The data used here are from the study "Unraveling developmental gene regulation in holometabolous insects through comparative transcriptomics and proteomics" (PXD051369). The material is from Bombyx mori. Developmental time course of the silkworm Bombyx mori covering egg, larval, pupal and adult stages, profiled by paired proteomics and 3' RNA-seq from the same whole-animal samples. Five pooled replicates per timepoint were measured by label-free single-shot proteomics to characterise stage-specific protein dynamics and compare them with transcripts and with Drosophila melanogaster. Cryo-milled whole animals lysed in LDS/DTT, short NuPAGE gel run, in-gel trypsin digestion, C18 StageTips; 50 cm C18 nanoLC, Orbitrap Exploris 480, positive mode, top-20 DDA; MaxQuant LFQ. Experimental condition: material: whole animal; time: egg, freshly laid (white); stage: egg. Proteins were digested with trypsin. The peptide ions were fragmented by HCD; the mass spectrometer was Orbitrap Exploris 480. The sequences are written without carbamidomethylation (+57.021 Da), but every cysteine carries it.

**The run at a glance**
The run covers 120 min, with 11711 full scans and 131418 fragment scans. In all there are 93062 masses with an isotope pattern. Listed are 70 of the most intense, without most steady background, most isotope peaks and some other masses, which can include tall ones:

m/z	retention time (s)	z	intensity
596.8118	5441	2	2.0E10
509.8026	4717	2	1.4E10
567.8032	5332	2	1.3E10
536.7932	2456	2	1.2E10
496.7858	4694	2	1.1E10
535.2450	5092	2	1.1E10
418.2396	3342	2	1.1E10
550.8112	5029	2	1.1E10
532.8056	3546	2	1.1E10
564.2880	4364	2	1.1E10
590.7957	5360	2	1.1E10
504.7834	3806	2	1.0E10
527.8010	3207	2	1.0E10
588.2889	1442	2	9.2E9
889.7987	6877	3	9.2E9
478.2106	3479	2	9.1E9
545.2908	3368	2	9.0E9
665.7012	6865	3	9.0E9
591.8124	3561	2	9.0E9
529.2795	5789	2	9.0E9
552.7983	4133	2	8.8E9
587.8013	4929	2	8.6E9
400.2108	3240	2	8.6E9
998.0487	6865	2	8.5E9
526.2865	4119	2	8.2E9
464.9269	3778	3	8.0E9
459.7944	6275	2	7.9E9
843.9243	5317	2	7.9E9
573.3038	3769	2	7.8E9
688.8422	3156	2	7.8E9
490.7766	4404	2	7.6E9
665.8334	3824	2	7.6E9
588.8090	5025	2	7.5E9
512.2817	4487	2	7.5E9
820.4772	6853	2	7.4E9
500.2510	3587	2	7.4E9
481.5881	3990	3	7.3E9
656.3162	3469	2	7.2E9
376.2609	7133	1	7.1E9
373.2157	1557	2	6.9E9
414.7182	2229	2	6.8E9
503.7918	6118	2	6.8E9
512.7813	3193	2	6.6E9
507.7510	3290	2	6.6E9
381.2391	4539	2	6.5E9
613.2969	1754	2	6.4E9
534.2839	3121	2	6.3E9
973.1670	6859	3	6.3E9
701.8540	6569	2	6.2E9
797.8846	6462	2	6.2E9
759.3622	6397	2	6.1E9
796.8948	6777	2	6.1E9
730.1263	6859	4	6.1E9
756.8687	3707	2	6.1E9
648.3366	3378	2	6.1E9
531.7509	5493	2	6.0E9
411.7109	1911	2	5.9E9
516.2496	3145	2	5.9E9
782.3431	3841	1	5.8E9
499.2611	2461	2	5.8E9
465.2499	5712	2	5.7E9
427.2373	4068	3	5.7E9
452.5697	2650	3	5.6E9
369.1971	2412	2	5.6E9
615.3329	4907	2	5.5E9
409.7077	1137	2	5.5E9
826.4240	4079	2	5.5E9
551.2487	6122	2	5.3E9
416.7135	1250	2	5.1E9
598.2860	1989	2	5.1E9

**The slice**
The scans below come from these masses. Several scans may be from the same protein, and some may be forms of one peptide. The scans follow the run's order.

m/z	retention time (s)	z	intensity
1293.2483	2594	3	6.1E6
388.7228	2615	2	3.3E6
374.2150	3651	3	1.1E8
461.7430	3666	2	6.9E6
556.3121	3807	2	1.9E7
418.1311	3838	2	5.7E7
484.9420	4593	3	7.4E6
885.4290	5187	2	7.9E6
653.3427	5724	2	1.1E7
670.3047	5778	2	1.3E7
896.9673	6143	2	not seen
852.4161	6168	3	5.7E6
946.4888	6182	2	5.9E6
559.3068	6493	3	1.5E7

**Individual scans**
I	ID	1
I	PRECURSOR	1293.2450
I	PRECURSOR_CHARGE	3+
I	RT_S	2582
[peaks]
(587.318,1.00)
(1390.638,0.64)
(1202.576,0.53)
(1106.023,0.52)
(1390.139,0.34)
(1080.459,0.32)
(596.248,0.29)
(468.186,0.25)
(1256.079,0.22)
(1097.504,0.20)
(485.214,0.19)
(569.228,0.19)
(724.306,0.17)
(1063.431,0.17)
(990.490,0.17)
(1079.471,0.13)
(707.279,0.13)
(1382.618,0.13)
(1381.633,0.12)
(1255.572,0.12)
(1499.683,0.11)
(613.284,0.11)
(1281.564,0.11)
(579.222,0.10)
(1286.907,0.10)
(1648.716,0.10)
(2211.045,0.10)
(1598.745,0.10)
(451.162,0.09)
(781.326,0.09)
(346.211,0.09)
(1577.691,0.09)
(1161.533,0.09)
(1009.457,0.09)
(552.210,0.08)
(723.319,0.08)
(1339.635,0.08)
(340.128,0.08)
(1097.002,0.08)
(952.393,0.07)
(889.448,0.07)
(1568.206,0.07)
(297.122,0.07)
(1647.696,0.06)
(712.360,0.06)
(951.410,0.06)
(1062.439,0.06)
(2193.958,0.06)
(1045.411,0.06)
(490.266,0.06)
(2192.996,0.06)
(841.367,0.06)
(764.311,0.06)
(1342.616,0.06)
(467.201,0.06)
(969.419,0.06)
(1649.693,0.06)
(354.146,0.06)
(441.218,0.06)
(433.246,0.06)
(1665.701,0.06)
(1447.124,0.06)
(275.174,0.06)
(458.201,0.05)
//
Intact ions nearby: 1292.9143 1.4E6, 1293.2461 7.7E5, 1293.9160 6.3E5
Matched peaks: none
Best hit: no peptide assigned

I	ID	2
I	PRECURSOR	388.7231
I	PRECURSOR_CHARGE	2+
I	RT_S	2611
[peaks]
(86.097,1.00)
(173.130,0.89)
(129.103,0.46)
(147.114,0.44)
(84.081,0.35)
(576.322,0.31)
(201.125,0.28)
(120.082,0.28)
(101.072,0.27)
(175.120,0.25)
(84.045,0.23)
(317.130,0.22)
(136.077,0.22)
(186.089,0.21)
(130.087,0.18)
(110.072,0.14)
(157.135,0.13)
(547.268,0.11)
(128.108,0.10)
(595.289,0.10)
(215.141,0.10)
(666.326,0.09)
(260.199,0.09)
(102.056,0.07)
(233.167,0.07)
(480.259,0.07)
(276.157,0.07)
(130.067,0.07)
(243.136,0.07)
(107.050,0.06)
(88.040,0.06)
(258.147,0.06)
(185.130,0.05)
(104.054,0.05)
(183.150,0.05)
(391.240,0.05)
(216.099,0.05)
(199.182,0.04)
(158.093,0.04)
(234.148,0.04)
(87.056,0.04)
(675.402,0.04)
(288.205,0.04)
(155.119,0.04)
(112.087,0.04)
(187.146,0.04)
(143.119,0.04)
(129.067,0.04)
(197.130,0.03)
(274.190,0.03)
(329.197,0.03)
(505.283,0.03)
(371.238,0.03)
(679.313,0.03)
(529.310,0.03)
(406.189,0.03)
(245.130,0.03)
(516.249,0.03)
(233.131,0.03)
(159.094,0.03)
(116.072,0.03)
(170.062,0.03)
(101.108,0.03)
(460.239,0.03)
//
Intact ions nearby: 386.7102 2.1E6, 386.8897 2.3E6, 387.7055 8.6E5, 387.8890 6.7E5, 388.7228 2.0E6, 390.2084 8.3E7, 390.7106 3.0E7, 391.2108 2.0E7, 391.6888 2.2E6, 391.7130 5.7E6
Matched peaks: 86.097: imm L/I | 173.130: a2 | 129.103: y1-H2O | 147.114: y1 | 84.081: imm K-NH3 | 576.322: y5 | 201.125: b2 | 317.130: internal-ANM | 186.089: internal-AN | 130.087: y1-NH3 | 260.199: y2 | 104.054: imm M | 391.240: y3 | 158.093: internal-AN-CO | 87.056: imm N | 505.283: y4 | 101.108: imm K
Best hit: TVANMIK
Reliability: 85%
Competing matches: none close

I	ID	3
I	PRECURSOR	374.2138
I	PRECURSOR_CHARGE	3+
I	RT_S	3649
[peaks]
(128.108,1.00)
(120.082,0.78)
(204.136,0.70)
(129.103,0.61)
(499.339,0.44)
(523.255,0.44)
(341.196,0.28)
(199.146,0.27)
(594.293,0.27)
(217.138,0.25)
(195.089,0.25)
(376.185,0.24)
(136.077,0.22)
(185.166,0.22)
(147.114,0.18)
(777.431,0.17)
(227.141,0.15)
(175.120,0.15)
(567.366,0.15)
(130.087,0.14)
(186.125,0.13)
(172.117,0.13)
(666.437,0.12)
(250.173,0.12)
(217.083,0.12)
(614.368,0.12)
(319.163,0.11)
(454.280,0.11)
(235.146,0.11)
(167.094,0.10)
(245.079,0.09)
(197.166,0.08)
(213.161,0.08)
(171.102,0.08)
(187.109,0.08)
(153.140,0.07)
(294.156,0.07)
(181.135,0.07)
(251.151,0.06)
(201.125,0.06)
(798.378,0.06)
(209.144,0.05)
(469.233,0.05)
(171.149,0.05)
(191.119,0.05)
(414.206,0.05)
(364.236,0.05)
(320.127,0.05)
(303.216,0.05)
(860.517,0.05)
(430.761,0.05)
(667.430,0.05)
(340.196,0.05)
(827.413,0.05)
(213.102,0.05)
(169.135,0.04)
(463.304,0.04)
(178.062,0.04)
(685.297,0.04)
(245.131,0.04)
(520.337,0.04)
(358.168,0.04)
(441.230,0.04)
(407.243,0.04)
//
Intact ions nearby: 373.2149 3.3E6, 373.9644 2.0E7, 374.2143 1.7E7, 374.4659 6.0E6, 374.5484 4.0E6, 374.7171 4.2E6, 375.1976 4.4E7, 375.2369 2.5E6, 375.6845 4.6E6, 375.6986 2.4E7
Matched peaks: 499.339: y4 | 217.138: a2 | 136.077: imm Y | 777.431: y6 | 175.120: y1 | 250.173: y4 2+ | 614.368: y5 | 303.216: y2 | 245.131: b2
Best hit: MLVYDPVKR
Reliability: 99%
Competing matches: none close
Apparently also in the isolation window: KLDEFGHVLLHGK, 4+, precursor 373.96. Ions: 147.114: y1 | 204.136: y2 | 341.196: y3 | 454.280: y4 | 567.366: y5 | 666.437: y6 | 827.413: b7 | 860.517: y8

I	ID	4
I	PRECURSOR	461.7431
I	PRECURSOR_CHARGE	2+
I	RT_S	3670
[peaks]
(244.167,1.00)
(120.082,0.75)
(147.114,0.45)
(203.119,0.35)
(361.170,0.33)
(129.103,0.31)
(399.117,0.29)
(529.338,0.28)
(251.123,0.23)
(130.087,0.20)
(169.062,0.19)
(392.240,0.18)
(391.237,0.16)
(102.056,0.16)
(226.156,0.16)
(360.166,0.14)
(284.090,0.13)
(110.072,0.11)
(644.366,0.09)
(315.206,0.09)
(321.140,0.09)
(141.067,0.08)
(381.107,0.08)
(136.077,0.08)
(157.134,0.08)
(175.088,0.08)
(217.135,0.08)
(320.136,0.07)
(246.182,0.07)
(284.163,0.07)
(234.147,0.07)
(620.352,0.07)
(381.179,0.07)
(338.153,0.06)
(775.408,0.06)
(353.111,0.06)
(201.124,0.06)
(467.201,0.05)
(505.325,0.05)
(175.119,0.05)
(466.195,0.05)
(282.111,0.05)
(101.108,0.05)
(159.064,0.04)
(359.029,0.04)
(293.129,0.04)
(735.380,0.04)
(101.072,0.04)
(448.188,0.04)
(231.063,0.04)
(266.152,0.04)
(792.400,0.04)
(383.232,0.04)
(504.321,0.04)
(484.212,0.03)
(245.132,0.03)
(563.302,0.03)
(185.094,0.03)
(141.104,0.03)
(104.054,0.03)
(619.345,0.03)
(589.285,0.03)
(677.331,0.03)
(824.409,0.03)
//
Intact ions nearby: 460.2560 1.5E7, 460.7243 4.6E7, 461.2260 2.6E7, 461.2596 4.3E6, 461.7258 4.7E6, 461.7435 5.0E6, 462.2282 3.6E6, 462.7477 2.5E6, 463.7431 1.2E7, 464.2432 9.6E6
Matched peaks: 120.082: imm F | 147.114: y1 | 129.103: y1-H2O | 529.338: y5 | 251.123: a2 | 130.087: y1-NH3 | 644.366: y6 | 246.182: y2 | 284.163: internal-PSV | 775.408: y7 | 101.108: imm K | 266.152: internal-PSV-H2O | 383.232: internal-PSVV | 104.054: imm M
Best hit: FMDPSVVK
Reliability: 99%
Competing matches: none close

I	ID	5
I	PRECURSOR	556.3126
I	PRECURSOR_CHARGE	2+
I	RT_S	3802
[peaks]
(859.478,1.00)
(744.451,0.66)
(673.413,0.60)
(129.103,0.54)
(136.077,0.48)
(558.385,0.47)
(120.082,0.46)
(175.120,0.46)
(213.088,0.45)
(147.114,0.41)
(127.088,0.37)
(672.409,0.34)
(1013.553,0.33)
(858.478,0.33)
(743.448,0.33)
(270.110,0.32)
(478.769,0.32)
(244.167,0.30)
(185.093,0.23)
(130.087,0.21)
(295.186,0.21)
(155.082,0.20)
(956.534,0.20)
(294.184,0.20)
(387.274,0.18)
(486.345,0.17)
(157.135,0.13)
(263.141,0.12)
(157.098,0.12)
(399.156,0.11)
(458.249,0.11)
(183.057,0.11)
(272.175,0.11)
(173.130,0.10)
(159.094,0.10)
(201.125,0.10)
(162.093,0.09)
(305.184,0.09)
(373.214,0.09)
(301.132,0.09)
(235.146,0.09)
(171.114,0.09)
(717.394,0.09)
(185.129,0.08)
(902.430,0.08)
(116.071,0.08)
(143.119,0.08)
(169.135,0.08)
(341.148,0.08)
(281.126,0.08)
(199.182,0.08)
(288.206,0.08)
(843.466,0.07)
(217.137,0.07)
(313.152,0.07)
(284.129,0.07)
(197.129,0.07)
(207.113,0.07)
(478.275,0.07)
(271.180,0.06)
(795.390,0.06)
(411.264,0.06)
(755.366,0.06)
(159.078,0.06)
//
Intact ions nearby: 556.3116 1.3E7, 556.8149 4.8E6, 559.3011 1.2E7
Matched peaks: 129.103: a2 | 175.120: y1 | 672.409: y6 | 858.478: y8 | 743.448: y7 | 387.274: y3 | 486.345: y4 | 157.098: b2 | 288.206: y2 | 271.180: y2-NH3
Best hit: VGPDADAVVIR
Reliability: 99%
Competing matches: none close

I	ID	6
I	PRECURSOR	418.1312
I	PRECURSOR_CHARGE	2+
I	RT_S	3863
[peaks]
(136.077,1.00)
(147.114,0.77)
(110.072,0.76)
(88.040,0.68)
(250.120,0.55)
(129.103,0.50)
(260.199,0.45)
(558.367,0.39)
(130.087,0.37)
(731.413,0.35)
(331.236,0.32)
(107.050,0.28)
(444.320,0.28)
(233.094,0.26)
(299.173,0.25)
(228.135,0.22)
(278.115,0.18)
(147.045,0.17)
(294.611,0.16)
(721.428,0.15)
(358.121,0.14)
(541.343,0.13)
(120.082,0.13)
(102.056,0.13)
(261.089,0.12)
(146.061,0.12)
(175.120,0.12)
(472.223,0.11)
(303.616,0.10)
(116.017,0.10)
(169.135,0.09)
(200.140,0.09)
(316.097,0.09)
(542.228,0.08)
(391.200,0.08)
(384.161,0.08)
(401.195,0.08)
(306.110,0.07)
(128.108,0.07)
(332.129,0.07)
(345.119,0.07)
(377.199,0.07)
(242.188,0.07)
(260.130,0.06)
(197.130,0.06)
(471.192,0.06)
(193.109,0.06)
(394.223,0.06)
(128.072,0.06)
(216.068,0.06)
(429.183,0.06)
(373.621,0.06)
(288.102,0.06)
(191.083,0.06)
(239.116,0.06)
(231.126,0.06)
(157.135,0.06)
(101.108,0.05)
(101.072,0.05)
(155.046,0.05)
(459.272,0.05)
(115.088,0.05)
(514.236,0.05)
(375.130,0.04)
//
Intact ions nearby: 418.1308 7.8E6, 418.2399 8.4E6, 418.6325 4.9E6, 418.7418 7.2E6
Matched peaks: none
Best hit: not identified

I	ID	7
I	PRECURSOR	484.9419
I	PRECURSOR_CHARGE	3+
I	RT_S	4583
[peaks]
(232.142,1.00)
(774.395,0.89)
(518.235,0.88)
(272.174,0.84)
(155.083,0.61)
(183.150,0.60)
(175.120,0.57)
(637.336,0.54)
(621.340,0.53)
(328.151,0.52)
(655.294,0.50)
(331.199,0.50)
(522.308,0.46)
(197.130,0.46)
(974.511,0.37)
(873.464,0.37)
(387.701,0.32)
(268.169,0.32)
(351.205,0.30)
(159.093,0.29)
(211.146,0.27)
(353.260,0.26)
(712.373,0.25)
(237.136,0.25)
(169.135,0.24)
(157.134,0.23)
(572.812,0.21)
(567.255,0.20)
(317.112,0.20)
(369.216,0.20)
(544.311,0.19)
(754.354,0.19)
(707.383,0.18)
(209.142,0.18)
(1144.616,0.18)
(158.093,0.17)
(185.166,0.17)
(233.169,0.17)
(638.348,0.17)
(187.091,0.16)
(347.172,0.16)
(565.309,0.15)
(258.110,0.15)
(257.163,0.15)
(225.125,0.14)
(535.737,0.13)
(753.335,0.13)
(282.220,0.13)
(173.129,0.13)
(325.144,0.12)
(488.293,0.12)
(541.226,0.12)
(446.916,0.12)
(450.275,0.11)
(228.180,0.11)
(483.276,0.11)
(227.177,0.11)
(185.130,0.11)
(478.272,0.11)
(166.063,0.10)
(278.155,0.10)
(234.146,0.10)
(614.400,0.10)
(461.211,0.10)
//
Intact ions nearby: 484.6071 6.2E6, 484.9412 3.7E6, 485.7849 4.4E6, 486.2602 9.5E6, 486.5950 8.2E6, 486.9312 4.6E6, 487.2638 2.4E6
Matched peaks: 774.395: y6 | 183.150: a2 | 175.120: y1 | 637.336: y5 | 621.340: y11 2+ | 522.308: y4 | 974.511: y8 | 873.464: y7 | 387.701: y6 2+ | 268.169: internal-PGL | 211.146: b2 | 572.812: y10 2+ | 369.216: internal-PGLT | 1144.616: y10 | 158.093: y1-NH3 | 446.916: y12 3+
Best hit: LPPGLTVHDAYIR picked at isotope +1
Reliability: 99%
Competing matches: none close

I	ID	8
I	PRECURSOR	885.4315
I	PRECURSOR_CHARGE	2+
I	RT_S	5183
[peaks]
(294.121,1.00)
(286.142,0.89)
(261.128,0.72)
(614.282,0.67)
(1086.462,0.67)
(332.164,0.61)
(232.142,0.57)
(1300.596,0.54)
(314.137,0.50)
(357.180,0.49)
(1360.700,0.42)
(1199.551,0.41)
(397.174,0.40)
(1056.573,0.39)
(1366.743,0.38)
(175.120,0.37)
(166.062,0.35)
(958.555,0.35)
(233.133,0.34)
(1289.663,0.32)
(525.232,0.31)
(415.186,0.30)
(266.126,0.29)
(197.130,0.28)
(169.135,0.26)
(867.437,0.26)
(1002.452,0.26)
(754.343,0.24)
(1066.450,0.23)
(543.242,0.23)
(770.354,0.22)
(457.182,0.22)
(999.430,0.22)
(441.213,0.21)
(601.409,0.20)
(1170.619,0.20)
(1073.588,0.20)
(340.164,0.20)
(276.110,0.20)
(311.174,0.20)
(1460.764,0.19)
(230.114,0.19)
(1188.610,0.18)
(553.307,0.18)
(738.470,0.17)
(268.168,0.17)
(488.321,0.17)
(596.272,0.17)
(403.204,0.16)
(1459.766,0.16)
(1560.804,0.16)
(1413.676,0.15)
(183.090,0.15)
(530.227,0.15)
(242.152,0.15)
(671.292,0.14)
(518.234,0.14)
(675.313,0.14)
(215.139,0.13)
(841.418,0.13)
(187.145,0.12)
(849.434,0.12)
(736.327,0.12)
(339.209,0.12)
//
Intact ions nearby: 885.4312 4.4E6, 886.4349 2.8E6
Matched peaks: none
Best hit: unknown

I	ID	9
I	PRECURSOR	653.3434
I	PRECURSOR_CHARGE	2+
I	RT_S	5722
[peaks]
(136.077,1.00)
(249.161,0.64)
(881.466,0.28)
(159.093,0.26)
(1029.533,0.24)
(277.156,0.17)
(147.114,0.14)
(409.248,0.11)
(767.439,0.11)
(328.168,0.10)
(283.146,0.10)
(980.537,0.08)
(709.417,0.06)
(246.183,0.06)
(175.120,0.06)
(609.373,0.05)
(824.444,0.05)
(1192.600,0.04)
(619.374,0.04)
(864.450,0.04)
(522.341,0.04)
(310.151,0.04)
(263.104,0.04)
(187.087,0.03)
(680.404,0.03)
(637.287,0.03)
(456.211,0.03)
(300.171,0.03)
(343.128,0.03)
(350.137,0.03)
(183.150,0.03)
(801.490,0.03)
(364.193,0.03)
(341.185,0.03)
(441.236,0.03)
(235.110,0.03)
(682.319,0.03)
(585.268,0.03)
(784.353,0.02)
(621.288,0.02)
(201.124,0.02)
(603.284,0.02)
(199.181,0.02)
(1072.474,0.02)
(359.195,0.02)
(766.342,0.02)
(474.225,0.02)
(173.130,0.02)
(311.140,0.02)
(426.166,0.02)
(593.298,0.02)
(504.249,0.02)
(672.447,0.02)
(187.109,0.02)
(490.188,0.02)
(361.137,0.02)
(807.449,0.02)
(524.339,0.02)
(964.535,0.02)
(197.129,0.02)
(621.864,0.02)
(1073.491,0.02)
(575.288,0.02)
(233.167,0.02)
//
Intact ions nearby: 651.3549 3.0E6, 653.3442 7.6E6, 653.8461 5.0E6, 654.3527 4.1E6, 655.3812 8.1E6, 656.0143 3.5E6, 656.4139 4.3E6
Matched peaks: 136.077: imm Y | 249.161: a2 | 1029.533: y9 | 277.156: b2 | 147.114: y1 | 409.248: y3 | 767.439: y7 | 283.146: internal-YF-CO | 246.183: y2 | 1192.600: y10 | 864.450: y8-H2O | 263.104: internal-FD | 680.404: y6 | 350.137: internal-FDS | 364.193: internal-SLY | 235.110: internal-FD-CO | 784.353: b7 | 201.124: internal-SL | 359.195: internal-SASL | 766.342: b7-H2O | 173.130: internal-SL-CO | 311.140: internal-YF | 426.166: internal-YFD | 361.137: internal-DSAS
Best hit: LYFDSASLYVK
Reliability: 99%
Competing matches: none close

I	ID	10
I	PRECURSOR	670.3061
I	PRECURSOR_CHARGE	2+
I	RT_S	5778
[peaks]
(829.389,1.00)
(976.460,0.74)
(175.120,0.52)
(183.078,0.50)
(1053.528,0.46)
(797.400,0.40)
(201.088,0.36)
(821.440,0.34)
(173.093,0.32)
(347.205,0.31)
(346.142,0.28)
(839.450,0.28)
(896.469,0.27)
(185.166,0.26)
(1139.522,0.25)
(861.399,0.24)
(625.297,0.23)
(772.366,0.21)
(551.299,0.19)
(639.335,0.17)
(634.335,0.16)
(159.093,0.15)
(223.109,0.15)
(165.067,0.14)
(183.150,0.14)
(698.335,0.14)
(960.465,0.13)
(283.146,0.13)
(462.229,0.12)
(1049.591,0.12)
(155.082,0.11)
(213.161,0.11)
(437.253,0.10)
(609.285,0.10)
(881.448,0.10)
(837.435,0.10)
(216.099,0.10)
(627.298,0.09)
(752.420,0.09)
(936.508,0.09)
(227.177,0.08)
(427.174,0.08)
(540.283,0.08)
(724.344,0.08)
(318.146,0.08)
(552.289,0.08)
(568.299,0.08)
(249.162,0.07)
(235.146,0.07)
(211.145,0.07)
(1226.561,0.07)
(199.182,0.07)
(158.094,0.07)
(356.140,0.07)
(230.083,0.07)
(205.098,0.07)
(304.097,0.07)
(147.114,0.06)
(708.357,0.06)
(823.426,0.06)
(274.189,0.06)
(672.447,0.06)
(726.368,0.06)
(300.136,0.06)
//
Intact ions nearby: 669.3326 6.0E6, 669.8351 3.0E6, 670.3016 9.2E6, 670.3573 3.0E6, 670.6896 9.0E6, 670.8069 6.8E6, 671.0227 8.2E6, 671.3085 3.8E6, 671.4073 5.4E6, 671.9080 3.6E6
Matched peaks: none
Best hit: no reliable match

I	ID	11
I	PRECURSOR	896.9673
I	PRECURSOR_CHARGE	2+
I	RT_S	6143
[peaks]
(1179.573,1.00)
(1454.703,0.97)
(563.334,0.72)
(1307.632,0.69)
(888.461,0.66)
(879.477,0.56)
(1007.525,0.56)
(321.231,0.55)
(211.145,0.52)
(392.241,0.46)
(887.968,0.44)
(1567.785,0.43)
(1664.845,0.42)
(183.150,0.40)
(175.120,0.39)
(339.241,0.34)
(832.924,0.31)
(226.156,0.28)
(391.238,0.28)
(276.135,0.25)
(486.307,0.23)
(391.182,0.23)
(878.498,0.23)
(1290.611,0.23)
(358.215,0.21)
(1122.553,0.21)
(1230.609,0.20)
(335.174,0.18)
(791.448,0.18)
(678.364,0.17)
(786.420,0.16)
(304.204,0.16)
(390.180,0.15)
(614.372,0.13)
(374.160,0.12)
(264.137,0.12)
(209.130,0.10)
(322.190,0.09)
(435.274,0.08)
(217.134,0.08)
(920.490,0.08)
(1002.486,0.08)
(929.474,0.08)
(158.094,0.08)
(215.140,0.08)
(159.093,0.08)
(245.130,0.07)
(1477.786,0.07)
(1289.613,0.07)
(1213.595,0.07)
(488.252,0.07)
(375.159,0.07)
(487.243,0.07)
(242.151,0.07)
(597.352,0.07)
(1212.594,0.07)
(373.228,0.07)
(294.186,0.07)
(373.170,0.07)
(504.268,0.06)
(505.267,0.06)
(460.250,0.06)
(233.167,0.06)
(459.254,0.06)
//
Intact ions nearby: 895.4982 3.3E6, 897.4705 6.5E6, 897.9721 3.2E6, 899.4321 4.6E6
Matched peaks: 1179.573: y10 | 1454.703: y12 | 563.334: y4 | 1307.632: y11 | 888.461: precursor-NH3 2+ | 1007.525: y8 | 321.231: b3-H2O | 211.145: internal-PL | 887.968: precursor-H2O 2+ | 1567.785: y13 | 1664.845: y14 | 183.150: internal-PL-CO | 175.120: y1 | 339.241: b3 | 832.924: y14 2+ | 226.156: b2 | 276.135: internal-FQ | 486.307: b4 | 1290.611: y11-NH3 | 358.215: internal-PLF | 1122.553: y9 | 1230.609: b11 | 791.448: y6 | 678.364: y5 | 786.420: b7 | 614.372: b5 | 209.130: b2-NH3 | 322.190: y2 | 435.274: y3 | 920.490: y7 | 158.094: y1-NH3 | 1289.613: y11-H2O | 1213.595: b11-H2O isotope | 242.151: internal-QL | 1212.594: b11-H2O | 504.268: y8 2+
Best hit: KPLFQGDSEIDQLFR
Reliability: 99%
Competing matches: none close

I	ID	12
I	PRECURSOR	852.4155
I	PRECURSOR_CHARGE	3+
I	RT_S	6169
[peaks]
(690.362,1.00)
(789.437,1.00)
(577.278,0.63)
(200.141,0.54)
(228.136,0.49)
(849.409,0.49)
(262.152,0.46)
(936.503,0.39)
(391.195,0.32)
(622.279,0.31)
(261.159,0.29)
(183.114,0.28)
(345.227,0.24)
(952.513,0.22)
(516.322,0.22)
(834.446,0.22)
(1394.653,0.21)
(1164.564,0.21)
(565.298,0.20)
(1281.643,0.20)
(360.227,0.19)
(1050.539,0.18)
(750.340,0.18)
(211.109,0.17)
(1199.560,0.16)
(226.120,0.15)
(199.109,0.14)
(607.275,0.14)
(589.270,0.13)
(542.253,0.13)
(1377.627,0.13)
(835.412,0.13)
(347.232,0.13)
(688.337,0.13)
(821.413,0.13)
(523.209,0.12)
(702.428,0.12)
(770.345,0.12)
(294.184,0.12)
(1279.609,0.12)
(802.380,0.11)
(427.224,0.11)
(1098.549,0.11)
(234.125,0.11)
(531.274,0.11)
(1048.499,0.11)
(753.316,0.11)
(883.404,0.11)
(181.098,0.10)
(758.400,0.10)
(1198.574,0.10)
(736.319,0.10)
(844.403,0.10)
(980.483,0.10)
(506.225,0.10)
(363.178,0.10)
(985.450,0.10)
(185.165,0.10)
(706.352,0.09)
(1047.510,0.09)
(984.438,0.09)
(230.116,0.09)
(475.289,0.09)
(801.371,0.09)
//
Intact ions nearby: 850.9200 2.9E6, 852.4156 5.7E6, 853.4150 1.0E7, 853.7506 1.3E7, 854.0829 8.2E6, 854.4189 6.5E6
Matched peaks: 690.362: y5 | 789.437: y6 | 577.278: y4 | 200.141: a2 | 228.136: b2 | 849.409: b7 | 262.152: y2 | 936.503: y7 | 391.195: y3 | 622.279: internal-PQHCV | 1394.653: y11 | 1164.564: y9 | 360.227: internal-FVL | 1050.539: y8 | 750.340: b6 | 211.109: b2-NH3 | 226.120: internal-PQ | 199.109: internal-PT | 542.253: internal-PTLDD | 1377.627: y11-NH3 | 821.413: a7 | 523.209: internal-PQHC | 1279.609: y10 | 427.224: internal-PTLD | 883.404: b15 2+ | 181.098: internal-PT-H2O | 844.403: y14-H2O 2+ | 980.483: b17-H2O 2+ | 363.178: internal-PQH | 1047.510: b9 | 801.371: b14-NH3 2+
Best hit: LNPQHCVPTLDDNNFVLWESR picked at isotope +1
Reliability: 99%
Competing matches: none close

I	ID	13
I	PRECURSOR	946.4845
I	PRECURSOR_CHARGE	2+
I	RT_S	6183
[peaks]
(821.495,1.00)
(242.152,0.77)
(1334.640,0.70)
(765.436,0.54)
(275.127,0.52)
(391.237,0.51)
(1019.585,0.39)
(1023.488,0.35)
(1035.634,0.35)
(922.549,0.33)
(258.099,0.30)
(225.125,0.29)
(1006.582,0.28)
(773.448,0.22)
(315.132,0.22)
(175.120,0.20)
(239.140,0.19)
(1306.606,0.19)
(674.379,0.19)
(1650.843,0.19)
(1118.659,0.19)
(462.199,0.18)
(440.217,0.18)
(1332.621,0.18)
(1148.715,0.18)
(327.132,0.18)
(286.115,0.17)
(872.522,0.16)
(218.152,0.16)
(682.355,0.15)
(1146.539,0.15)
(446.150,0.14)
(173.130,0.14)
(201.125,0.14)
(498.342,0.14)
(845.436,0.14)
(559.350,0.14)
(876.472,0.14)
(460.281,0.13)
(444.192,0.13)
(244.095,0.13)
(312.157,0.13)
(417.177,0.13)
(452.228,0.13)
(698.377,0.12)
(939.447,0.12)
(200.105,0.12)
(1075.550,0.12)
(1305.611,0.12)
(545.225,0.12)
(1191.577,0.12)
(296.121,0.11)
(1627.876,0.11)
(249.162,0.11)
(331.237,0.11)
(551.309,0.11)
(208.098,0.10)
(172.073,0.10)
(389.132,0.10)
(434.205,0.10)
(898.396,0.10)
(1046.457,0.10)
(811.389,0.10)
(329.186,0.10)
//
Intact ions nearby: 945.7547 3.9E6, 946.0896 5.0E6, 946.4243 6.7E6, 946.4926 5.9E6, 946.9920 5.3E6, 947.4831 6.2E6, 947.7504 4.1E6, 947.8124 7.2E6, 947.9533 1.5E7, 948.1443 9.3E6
Matched peaks: 242.152: b2 | 1019.585: y9 | 225.125: b2-NH3 | 773.448: y7 | 674.379: y6 | 1650.843: y15 | 1118.659: y10 | 872.522: y8 | 218.152: y2 | 201.125: y2-NH3 | 559.350: y5 | 460.281: y4 | 312.157: b3-NH3 | 331.237: y3 | 329.186: b3
Best hit: LQSSDNEVFVVDVEIAK
Reliability: 90%
Competing matches: none close
Apparently also in the isolation window: TVEATNEILTPPEPLIR, 2+, precursor 947.03. Ions: 175.120: y1 | 498.342: y4 | 821.495: y7 | 922.549: y8 | 1035.634: y9 | 1148.715: y10

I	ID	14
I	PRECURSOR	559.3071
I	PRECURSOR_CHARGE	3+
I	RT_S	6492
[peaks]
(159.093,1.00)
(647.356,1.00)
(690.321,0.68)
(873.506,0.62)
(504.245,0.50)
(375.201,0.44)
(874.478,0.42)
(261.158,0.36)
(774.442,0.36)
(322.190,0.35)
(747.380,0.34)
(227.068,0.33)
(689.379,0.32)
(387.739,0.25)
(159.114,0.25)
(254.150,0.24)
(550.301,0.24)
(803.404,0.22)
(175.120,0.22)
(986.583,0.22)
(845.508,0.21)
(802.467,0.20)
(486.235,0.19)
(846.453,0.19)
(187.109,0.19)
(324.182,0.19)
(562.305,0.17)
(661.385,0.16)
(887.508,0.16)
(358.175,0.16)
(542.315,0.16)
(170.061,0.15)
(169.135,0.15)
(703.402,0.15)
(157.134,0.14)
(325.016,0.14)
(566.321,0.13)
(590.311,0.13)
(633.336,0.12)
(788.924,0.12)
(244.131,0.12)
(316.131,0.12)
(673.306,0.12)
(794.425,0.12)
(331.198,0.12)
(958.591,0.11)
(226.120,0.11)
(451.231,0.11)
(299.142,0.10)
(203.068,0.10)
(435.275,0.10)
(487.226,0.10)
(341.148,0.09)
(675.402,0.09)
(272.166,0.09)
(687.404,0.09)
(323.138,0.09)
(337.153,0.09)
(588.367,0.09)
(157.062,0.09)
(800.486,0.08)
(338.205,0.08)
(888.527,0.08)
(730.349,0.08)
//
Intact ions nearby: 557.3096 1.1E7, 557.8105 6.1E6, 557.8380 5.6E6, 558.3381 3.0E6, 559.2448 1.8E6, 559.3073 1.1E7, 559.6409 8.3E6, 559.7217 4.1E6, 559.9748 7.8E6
Matched peaks: 175.120: y1 | 486.235: y5-NH3 | 846.453: y8 | 794.425: y14 2+ | 157.062: b2-H2O
Best hit: SSLKLYHFPVSGPSR picked at isotope +1
Reliability: 30%
Competing matches: none close

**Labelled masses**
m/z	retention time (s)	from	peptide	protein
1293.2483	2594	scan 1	unknown	-
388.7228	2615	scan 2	TVANMIK	S-phase kinase-associated protein (Q1HQ42)
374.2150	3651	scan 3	MLVYDPVKR	Bm cdc2 (O17507)
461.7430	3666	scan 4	FMDPSVVK	Bm cdc2 (O17507)
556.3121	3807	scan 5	VGPDADAVVIR	LCP18 (O96052)
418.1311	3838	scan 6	unknown	-
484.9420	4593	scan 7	LPPGLTVHDAYIR picked at isotope +1	Bm cdc2 (O17507)
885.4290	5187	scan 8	unknown	-
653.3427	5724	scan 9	LYFDSASLYVK	Glutathione S-transferase (Q2F690)
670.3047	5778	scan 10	unknown	-
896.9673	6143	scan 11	KPLFQGDSEIDQLFR	Bm cdc2 (O17507)
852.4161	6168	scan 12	LNPQHCVPTLDDNNFVLWESR picked at isotope +1	Glutathione S-transferase (Q2F690)
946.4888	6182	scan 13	LQSSDNEVFVVDVEIAK	S-phase kinase-associated protein (Q1HQ42)
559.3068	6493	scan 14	SSLKLYHFPVSGPSR picked at isotope +1 (only a guess)	Glutathione S-transferase (Q2F690), if the peptide is right

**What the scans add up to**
- Scans 2 and 13: 2 peptides of S-phase kinase-associated protein (733106, Q1HQ42). These scans cover residues 6-22 and 121-127 of its 162 residues.
- Scans 3, 4, 7 and 11: 4 peptides of Bm cdc2 (693060, O17507). These scans cover residues 99-106, 201-215, 267-275 and 292-304 of its 319 residues.
- Scans 9 and 12: 2 peptides of Glutathione S-transferase (101746194, Q2F690). These scans cover residues 49-69 and 100-110 of its 216 residues. Scan 14 may belong here too.